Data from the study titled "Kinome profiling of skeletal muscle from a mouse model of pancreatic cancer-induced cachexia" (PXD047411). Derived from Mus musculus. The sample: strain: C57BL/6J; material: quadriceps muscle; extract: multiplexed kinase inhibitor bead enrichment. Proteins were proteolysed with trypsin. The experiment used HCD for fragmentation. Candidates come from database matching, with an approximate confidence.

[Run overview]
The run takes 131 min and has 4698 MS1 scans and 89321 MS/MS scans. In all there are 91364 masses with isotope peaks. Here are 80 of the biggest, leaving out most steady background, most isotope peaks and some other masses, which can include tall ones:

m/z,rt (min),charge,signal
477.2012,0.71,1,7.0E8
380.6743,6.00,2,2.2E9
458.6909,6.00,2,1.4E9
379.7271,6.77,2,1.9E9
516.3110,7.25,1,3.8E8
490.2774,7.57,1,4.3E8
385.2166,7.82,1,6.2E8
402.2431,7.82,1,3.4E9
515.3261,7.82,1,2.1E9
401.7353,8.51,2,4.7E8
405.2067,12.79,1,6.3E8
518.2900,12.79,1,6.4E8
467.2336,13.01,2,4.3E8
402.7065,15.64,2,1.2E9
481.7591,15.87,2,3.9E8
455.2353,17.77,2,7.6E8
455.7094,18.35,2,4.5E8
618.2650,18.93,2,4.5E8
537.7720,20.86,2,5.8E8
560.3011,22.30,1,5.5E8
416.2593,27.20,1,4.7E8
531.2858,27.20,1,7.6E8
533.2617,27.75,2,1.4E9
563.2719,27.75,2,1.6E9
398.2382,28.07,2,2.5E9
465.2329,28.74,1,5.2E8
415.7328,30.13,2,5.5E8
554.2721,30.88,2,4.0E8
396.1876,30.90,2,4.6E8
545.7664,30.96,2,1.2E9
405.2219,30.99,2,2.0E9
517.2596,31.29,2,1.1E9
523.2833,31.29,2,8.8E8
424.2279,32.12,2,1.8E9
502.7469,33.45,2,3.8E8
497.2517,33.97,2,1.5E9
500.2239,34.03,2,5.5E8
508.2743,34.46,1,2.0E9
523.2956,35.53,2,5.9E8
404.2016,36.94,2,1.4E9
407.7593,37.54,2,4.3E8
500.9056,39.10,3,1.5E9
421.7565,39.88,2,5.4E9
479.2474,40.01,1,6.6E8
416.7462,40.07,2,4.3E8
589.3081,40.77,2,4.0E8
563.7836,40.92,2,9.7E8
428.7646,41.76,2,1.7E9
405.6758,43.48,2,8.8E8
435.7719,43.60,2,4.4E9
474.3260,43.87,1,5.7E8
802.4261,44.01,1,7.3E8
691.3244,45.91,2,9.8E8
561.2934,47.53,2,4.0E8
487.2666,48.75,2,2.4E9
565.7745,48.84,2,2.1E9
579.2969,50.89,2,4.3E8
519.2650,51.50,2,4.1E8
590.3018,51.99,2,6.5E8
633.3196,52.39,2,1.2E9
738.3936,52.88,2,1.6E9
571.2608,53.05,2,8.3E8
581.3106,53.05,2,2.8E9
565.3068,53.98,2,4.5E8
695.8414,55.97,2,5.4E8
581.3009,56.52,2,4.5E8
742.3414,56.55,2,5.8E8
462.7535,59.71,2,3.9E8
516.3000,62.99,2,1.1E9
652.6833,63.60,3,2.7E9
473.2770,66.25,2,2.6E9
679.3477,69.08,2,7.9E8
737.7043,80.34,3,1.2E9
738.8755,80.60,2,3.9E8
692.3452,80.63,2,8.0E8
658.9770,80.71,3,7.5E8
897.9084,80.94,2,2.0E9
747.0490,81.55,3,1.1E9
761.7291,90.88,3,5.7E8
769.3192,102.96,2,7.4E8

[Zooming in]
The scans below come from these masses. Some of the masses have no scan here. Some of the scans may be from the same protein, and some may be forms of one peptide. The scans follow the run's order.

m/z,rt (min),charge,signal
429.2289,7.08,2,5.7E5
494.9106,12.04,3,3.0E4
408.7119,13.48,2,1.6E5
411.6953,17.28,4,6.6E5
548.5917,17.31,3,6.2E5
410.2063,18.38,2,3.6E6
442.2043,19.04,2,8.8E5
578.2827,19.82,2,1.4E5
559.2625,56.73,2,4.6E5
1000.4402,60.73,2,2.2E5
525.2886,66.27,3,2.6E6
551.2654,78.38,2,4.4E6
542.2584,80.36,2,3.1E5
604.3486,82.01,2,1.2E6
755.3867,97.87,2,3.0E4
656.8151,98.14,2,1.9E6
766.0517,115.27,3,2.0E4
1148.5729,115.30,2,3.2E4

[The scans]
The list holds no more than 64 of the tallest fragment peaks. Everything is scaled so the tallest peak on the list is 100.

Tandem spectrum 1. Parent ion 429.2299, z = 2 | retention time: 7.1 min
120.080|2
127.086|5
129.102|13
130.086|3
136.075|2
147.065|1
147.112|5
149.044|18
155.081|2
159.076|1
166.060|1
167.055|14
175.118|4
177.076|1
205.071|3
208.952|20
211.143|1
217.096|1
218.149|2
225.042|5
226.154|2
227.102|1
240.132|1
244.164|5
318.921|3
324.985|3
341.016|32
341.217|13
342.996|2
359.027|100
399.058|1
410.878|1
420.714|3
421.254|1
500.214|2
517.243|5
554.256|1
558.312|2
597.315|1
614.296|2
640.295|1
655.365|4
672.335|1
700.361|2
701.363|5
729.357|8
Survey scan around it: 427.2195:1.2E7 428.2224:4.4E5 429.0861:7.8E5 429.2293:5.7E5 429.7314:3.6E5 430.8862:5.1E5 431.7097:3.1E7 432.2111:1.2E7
Matched peaks: y1 147.112; y2 244.164; y3 341.217; y6 672.335; y7 729.357; b5 517.243; b6 614.296; y1-H2O 129.102; y1-NH3 130.086; y2-H2O 226.154; b3-NH3 240.132; b5-NH3 500.214; precursor-NH3++ 420.714
Best hit: KGAMEPPK
Certainty: 0.99

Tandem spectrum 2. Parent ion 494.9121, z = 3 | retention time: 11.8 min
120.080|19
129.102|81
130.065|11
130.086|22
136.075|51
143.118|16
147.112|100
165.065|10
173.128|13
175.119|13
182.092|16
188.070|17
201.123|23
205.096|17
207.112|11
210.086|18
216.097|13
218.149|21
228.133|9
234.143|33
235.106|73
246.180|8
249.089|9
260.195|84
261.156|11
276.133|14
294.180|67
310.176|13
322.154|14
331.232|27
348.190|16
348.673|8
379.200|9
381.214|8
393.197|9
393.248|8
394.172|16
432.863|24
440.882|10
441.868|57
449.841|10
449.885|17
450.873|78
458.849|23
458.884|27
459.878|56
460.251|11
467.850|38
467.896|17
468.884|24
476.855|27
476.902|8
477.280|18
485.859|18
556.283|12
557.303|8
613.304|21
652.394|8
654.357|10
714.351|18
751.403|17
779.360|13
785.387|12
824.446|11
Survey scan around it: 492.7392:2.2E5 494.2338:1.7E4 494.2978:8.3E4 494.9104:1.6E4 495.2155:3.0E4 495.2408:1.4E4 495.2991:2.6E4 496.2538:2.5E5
Matched peaks: y1 175.119; y4 460.251; y5 557.303; y6 654.357; y7 751.403; b2 216.097
Best hit: SQEEEKPPPPSTR picked at isotope +1
Certainty: 0.90

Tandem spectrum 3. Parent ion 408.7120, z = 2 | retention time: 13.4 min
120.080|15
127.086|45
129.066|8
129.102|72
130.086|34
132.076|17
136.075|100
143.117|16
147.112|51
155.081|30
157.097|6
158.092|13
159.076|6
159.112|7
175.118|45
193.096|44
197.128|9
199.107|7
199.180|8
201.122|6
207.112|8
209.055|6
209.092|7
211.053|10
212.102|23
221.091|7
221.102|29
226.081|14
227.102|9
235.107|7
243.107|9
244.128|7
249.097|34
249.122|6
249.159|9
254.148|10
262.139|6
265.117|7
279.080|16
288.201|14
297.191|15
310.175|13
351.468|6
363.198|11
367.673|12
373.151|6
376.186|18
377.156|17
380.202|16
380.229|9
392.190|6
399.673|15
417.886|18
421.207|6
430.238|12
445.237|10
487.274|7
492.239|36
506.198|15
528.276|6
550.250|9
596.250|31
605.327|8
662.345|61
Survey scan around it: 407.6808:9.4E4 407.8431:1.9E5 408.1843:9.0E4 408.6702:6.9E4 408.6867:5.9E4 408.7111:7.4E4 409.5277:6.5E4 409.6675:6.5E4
Matched peaks: y1 175.118; y3 363.198; y4 492.239; y5 605.327; y6 662.345; y7++ 380.202; b2 155.081; b3 212.102; y1-NH3 158.092; a2 127.086
Best hit: GPGIESTR
Certainty: 0.99

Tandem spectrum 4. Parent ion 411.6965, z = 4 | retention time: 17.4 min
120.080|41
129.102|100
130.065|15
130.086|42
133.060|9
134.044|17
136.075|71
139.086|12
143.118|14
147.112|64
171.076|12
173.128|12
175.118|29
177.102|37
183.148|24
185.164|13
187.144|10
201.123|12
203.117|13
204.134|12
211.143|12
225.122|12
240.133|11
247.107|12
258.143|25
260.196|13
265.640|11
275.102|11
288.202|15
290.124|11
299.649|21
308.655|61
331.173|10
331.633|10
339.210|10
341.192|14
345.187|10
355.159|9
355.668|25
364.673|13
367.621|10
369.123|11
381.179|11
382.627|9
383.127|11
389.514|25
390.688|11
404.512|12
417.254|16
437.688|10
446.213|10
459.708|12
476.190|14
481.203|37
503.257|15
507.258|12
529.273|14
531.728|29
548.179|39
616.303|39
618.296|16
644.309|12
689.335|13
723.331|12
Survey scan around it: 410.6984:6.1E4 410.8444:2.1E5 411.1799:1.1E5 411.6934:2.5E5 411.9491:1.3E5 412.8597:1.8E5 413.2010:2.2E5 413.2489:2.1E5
Matched peaks: y1 147.112; y2 260.196; y4 507.258; y5 644.309; y7++ 437.688; y8++ 481.203; y9++ 531.728; y1-H2O 129.102; y1-NH3 130.086; b3-NH3 355.159
Best hit: NEKPLTSDDHC[Carbamidomethyl]SLK
Certainty: 0.99

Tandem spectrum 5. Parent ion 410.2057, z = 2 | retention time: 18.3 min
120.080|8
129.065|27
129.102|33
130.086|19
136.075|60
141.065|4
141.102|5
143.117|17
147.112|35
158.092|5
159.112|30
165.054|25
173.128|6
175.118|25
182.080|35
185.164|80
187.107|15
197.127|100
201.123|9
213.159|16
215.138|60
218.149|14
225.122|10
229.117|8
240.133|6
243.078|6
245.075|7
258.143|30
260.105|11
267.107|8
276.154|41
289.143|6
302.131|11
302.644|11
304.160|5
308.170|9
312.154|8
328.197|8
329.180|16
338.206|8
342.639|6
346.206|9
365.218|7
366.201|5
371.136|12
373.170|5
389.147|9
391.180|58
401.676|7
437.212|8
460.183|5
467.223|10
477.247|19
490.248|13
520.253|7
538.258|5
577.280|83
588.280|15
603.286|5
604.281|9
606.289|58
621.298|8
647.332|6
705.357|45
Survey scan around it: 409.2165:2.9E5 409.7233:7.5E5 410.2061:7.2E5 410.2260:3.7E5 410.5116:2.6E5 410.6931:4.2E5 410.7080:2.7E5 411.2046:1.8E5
Matched peaks: y1 147.112; y2 276.154; y3 391.180; y4 490.248; y5 577.280; y5++ 289.143; y1-H2O 129.102; y1-NH3 130.086; y2-H2O 258.143; y3-H2O 373.170; b2-H2O 225.122; b3-H2O 312.154; a2 215.138; internal SVD 302.131
Best hit: EISVDEK
Certainty: 0.99

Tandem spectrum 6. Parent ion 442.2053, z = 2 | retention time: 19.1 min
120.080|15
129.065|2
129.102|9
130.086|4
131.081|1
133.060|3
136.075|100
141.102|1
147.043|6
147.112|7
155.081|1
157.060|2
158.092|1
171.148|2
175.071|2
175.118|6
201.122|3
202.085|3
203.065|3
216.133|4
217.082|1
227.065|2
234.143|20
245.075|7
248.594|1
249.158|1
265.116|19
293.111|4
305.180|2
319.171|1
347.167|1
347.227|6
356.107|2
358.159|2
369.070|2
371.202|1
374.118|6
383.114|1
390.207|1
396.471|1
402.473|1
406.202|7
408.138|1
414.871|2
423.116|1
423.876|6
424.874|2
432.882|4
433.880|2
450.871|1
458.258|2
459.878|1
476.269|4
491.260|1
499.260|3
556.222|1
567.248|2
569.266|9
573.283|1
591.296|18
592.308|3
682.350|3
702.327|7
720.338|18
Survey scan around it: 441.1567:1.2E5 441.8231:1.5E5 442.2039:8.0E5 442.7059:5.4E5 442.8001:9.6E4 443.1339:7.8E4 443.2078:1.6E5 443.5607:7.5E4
Matched peaks: y1 147.112; y2 234.143; y3 347.227; y4 476.269; y5 591.296; y6 720.338; b2 293.111; b3 408.138; y1-H2O 129.102; y1-NH3 130.086; y2-H2O 216.133; y4-H2O 458.258; y5-H2O 573.283; y6-H2O 702.327; a2 265.116; internal IS 201.122; internal ED-CO 217.082; internal ED-H2O 227.065; internal ED 245.075; internal EDE-H2O 356.107; internal DEI 358.159; internal EDE 374.118; Imm-Y 136.075
Best hit: YEDEISK
Certainty: 0.99
Probable second peptide in the scan: SDLYSSGR (2+), giving y1 175.118; b2 203.065; y3 319.171; y4 406.202; y5 569.266; y6 682.350

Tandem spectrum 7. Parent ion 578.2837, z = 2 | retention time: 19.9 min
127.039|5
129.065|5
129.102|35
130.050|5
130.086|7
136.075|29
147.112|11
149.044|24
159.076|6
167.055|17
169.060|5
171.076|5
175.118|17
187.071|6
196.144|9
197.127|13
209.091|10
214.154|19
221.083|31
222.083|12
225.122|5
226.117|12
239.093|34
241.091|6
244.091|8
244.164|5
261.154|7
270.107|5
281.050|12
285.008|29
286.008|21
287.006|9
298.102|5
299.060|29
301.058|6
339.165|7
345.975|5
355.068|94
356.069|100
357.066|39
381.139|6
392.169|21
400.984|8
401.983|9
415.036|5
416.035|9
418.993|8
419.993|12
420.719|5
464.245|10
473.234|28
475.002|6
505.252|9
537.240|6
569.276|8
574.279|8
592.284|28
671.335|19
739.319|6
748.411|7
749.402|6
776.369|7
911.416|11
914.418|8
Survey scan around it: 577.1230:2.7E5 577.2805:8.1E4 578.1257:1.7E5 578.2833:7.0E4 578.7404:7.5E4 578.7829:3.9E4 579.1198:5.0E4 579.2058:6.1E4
Matched peaks: y1 147.112; y4 473.234; y5 574.279; y6 671.335; y8 914.418; y1-H2O 129.102; y1-NH3 130.086; y9-H2O++ 505.252; b2-NH3 225.122; b3-NH3 339.165; a2 214.154; precursor-H2O++ 569.276
Best hit: QINEPTPNDK
Certainty: 0.90

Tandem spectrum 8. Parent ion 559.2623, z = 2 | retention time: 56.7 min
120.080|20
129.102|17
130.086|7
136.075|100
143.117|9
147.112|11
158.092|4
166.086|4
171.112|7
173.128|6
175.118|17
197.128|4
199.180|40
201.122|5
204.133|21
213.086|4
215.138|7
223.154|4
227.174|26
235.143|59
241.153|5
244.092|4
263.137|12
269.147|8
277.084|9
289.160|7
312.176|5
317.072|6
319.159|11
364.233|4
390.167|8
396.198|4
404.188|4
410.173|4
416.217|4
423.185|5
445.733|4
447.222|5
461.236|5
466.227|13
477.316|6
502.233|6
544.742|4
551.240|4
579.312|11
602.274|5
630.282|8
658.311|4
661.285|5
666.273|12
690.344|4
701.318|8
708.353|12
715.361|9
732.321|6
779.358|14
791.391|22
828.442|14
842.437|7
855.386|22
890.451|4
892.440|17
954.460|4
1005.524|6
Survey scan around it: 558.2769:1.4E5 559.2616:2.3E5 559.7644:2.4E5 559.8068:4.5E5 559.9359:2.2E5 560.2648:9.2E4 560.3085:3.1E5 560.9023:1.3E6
Matched peaks: y1 147.112; y2 204.133; y3 319.159; y4 466.227; y5 579.312; y6 708.353; y7 855.386; y8 954.460; b2 263.137; b3 410.173; y1-H2O 129.102; y1-NH3 130.086; y6-H2O 690.344; y7-CH4SO 791.391; y8-CH4SO 890.451; a2 235.143; internal M[Oxidation]E 277.084; internal M[Oxidation]EL 390.167; Imm-F 120.080; Imm-Y 136.075
Best hit: YVM[Oxidation]ELFDGK
Certainty: 0.99
Probable second peptide in the scan: HILIYSDVAQEDGGR (3+), giving y1 175.118; y3 289.160; b3 364.233; y4 404.188; b4 477.316; y6 661.285; y7 732.321; b7 842.437

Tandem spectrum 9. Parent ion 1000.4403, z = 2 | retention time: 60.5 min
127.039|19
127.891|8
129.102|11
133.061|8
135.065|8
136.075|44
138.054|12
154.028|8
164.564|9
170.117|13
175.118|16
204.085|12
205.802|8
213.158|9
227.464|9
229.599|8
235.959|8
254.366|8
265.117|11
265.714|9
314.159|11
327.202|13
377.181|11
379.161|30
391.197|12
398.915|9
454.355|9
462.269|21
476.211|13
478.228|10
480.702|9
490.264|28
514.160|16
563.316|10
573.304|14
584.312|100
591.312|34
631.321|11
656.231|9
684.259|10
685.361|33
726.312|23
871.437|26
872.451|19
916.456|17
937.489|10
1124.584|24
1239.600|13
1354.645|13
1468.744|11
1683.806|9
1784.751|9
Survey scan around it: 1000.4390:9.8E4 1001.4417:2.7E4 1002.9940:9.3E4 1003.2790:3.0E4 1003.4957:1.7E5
Matched peaks: y1 175.118; y6 584.312; y7 685.361; y8 871.437; y11 1124.584; y12 1239.600; y13 1354.645
Best hit: AGAGGDSEDDGPVWTPGPASR picked at isotope +1
Certainty: 0.90

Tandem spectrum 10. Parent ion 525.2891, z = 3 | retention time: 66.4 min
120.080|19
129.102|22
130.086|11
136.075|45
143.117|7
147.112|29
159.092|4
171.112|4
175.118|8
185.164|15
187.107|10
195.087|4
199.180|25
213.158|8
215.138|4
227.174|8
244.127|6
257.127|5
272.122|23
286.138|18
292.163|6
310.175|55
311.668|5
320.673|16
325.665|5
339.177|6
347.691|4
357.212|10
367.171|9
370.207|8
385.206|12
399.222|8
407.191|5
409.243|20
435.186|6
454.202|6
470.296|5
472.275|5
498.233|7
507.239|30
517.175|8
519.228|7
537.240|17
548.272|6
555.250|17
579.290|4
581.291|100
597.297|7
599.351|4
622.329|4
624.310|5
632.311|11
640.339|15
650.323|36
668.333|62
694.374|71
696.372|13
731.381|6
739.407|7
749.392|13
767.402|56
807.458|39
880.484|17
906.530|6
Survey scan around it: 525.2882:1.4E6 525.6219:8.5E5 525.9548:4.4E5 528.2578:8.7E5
Matched peaks: y1 147.112; y2 310.175; y3 409.243; y5 581.291; y6 694.374; y6++ 347.691; y7 807.458; y8 906.530; b4 367.171; b5 454.202; b6 555.250; b7 668.333; b8 767.402; b9 880.484; y1-H2O 129.102; y1-NH3 130.086; y2-H2O 292.163; y4-NH3 507.239; y6-NH3++ 339.177; b6-H2O 537.240; b7-H2O 650.323; b7-H2O++ 325.665; b8-H2O 749.392; a7 640.339; a8 739.407; internal IG-CO 143.117; internal IG 171.112; internal LV-CO 185.164; internal GH 195.087; internal LI-CO 199.180; internal LV 213.158; internal TL 215.138; internal LI 227.174; internal GDV 272.122; internal IGD 286.138; internal IGDV 385.206; internal LIGD 399.222; internal GDVY 435.186; Imm-Y 136.075
Best hit: ATGHSTLVLIGDVYK
Certainty: 0.99

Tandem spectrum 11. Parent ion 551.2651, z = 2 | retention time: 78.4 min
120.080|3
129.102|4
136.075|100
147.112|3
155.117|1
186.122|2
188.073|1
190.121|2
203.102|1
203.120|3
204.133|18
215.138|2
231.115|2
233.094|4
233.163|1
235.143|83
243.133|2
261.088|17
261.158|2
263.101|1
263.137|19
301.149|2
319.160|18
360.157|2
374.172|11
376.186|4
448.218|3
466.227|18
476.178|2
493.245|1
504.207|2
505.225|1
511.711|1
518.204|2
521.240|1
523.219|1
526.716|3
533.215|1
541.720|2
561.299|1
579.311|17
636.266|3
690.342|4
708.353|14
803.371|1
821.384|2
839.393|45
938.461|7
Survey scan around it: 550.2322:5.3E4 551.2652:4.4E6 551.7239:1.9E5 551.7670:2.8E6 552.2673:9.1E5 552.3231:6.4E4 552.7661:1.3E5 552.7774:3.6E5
Compared with scan 8, this peptide measures about 15.99 Da lighter. The peaks in common include scan 8's b2, y1, y2, y3, y4, y5 and y6. Moved by the same mass: scan 8's y7 to 839.393, y8 to 938.461.
Matched peaks: y1 147.112; y2 204.133; y3 319.160; y4 466.227; y5 579.311; y6 708.353; y7 839.393; y8 938.461; b2 263.137; b4 523.219; y1-H2O 129.102; y2-H2O 186.122; y3-H2O 301.149; y4-H2O 448.218; y5-H2O 561.299; y6-H2O 690.342; y7-H2O 821.384; a2 235.143; internal VM-CO 203.120; internal EL-CO 215.138; internal VM 231.115; internal ME-CO 233.094; internal LF-CO 233.163; internal EL 243.133; internal ME 261.088; internal LF 261.158; internal FD 263.101; internal VME 360.157; internal MEL 374.172; internal LFD 376.186; internal ELFD 505.225; internal MELF 521.240; Imm-F 120.080; Imm-Y 136.075
Best hit: YVMELFDGK
Certainty: 0.99

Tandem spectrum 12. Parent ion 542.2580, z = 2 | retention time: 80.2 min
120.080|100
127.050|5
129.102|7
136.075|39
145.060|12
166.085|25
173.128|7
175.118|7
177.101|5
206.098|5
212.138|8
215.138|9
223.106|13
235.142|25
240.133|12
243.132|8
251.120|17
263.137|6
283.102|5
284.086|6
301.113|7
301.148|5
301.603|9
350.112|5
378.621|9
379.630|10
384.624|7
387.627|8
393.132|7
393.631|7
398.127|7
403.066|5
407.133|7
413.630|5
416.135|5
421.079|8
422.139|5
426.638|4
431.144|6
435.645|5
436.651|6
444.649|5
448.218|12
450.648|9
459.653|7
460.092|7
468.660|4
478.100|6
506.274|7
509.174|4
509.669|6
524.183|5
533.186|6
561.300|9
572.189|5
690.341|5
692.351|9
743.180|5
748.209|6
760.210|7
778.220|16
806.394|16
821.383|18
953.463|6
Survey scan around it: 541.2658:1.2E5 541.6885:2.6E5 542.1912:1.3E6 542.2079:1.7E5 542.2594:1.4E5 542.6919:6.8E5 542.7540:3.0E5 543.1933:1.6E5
Relative to scan 11, the neutral mass is about 18.01 Da lighter. Shared peaks include scan 11's b2. Shifted by that mass: that scan's y3 to 301.148, y4 to 448.218, y5 to 561.300, y6 to 690.341, y7 to 821.383.
Matched peaks: y3 301.148; y4 448.218; y5 561.300; y6 690.341; y7 821.383; b2 263.137; y1-H2O 129.102; a2 235.142; Imm-F 120.080; Imm-Y 136.075
Best hit: YVMELFD[Dehydrated]GK
Certainty: 0.70
Could also be: something else (prob. 0.30)

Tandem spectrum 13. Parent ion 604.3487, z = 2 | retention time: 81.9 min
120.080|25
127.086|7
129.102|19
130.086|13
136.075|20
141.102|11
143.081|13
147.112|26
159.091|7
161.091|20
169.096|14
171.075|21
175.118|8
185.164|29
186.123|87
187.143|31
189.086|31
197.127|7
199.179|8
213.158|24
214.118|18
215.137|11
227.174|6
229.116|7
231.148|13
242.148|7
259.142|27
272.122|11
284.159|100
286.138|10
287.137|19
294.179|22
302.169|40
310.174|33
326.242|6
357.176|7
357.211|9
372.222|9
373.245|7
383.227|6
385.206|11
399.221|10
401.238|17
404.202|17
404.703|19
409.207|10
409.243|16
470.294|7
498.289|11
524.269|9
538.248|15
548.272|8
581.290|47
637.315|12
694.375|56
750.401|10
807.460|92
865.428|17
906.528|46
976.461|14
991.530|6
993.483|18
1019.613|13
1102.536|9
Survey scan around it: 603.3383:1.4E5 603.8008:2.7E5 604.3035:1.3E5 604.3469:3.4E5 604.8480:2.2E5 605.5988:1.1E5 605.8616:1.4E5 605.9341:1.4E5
Against scan 10, the neutral mass is about 366.16 Da lighter. The peaks in common include that scan's y1, y2, y3, y5, y6, y7 and y8. Moved by the same mass: that scan's b6 to 189.086 (b2 here), b7 to 302.169 (b3 here), b8 to 401.238 (b4 here).
Matched peaks: y1 147.112; y2 310.174; y3 409.243; y4 524.269; y5 581.290; y6 694.375; y7 807.460; y8 906.528; y9 1019.613; b2 189.086; b3 302.169; b4 401.238; y1-H2O 129.102; y1-NH3 130.086; b2-H2O 171.075; b3-H2O 284.159; b4-H2O 383.227; a2 161.091; a4 373.245; internal LV-CO 185.164; internal TL-CO 187.143; internal TL-H2O 197.127; internal LI-CO 199.179; internal LV 213.158; internal TL 215.137; internal LI 227.174; internal GDV 272.122; internal IGD 286.138; internal LVL 326.242; internal IGDV 385.206; internal LIGD 399.221; Imm-Y 136.075
Best hit: STLVLIGDVYK
Certainty: 0.99

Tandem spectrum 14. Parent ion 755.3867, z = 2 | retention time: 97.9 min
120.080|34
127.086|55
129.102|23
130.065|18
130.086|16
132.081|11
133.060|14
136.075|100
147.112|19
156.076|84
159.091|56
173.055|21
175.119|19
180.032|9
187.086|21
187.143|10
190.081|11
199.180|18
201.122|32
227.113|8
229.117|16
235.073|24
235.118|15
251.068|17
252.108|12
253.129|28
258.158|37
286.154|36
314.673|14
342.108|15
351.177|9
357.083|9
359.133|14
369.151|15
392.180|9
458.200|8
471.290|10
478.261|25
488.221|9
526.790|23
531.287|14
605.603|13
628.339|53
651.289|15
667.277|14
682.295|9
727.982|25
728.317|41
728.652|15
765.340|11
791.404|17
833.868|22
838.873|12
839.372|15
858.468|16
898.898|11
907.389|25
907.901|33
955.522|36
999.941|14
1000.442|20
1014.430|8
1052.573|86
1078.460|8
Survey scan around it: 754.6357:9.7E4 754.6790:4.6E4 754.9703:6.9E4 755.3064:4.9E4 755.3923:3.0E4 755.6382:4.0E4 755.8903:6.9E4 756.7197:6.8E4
Matched peaks: y1 147.112; y7 858.468; y8 955.522; y8++ 478.261; y9 1052.573; y9++ 526.790; b2 286.154; b4 458.200; y1-H2O 129.102; y1-NH3 130.086; a2 258.158; internal WGD 359.133; Imm-W 159.091
Best hit: VWGDPPPEVSWLK
Certainty: 0.85
Could also be: something else (prob. 0.15)

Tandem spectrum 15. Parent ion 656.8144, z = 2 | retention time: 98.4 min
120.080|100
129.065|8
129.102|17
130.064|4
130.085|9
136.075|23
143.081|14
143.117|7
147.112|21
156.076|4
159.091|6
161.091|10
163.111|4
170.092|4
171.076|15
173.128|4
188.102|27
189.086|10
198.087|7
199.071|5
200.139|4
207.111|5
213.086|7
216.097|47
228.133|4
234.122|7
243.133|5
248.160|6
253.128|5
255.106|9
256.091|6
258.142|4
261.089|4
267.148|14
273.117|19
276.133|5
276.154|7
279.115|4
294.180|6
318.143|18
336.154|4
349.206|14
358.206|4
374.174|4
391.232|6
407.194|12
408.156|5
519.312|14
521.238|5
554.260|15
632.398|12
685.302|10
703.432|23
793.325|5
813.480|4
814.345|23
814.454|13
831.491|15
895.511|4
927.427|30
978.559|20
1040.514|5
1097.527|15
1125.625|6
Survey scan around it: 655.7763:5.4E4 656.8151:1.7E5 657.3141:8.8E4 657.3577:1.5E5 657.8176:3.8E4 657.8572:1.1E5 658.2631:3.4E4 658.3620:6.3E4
Matched peaks: y1 147.112; y2 276.154; y3 407.194; y4 554.260; y5 685.302; y6 814.345; y7 927.427; y8 1040.514; y9 1097.527; b2 216.097; b3 273.117; y1-H2O 129.102; y1-NH3 130.085; y2-H2O 258.142; b2-H2O 198.087; b2-NH3 199.071; b3-H2O 255.106; b3-NH3 256.091; a2 188.102; internal IE 243.133; internal EM 261.089; internal MF 279.115; internal IEM 374.174; internal EMF 408.156; internal IEMF 521.238; Imm-F 120.080
Best hit: NTGIIEMFMEK
Certainty: 0.99
Probable second peptide in the scan: TSFFQALGITTK (2+), giving b2 189.086; y2 248.160; b3 336.154; y3 349.206; y5 519.312; y6 632.398; y7 703.432; y8 831.491; y9 978.559; y10 1125.625

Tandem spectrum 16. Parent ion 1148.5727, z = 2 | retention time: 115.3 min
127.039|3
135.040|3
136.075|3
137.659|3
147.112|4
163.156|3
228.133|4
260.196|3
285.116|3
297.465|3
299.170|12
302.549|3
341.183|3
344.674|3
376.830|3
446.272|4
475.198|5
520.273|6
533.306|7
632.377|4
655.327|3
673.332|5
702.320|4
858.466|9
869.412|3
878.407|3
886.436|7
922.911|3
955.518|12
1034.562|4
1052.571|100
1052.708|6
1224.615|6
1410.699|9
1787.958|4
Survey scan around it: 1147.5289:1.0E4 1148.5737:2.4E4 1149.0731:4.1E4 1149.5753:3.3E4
Relative to scan 14, the neutral mass is about 786.37 Da heavier. Shared peaks include scan 14's y1, y7, y8 and y9.
Matched peaks: y1 147.112; y2 260.196; y3 446.272; y4 533.306; y5 632.377; y7 858.466; y8 955.518; y9 1052.571; y11 1224.615; y12 1410.699; b3 299.170; b6 673.332; b8 886.436; y9-H2O 1034.562; b6-H2O 655.327; b8-NH3 869.412; internal LN 228.133; internal TC[Carbamidomethyl]NV 475.198; internal PPPEV 520.273
Best hit: ALNLTC[Carbamidomethyl]NVWGDPPPEVSWLK
Certainty: 0.99

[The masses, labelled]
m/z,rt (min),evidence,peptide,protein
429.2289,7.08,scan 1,KGAMEPPK,Myom1
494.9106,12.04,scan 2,SQEEEKPPPPSTR picked at isotope +1,Alpk3
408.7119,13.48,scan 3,GPGIESTR,Alpk3
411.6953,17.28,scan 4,NEKPLTSDDHC[Carbamidomethyl]SLK,Myom1
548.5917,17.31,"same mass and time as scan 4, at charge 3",NEKPLTSDDHC[Carbamidomethyl]SLK,Myom1
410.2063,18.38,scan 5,EISVDEK,Myom1
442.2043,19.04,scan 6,YEDEISK,-
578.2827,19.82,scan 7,QINEPTPNDK,Myom1
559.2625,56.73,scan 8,YVM[Oxidation]ELFDGK,Myom1
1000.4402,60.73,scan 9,AGAGGDSEDDGPVWTPGPASR picked at isotope +1,Alpk3
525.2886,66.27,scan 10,ATGHSTLVLIGDVYK,Myom1
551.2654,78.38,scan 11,YVMELFDGK,Myom1
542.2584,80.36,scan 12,YVMELFD[Dehydrated]GK (uncertain),"Myom1, if the peptide is right"
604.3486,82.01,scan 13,STLVLIGDVYK,Myom1
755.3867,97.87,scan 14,VWGDPPPEVSWLK,Myom1
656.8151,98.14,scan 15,NTGIIEMFMEK,Myom1
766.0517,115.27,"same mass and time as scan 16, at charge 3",ALNLTC[Carbamidomethyl]NVWGDPPPEVSWLK,Myom1
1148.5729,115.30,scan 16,ALNLTC[Carbamidomethyl]NVWGDPPPEVSWLK,Myom1

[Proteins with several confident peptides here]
- Scans 1, 4, 5, 7, 8, 10, 11, 13, 14, 15 and 16: 10 peptides of Myomesin-1 (Myom1, Q62234). These scans cover residues 1279-1289, 1307-1321, 1379-1385, 1499-1508, 1511-1519, 1571-1604 and 1654-1661 of its 1667 residues. Scan 12 may belong here too.
- Scans 2, 3 and 9: 3 peptides of Alpha-protein kinase 3 (Alpk3, Q924C5). These scans cover residues 17-37, 378-385 and 451-463 of its 1680 residues.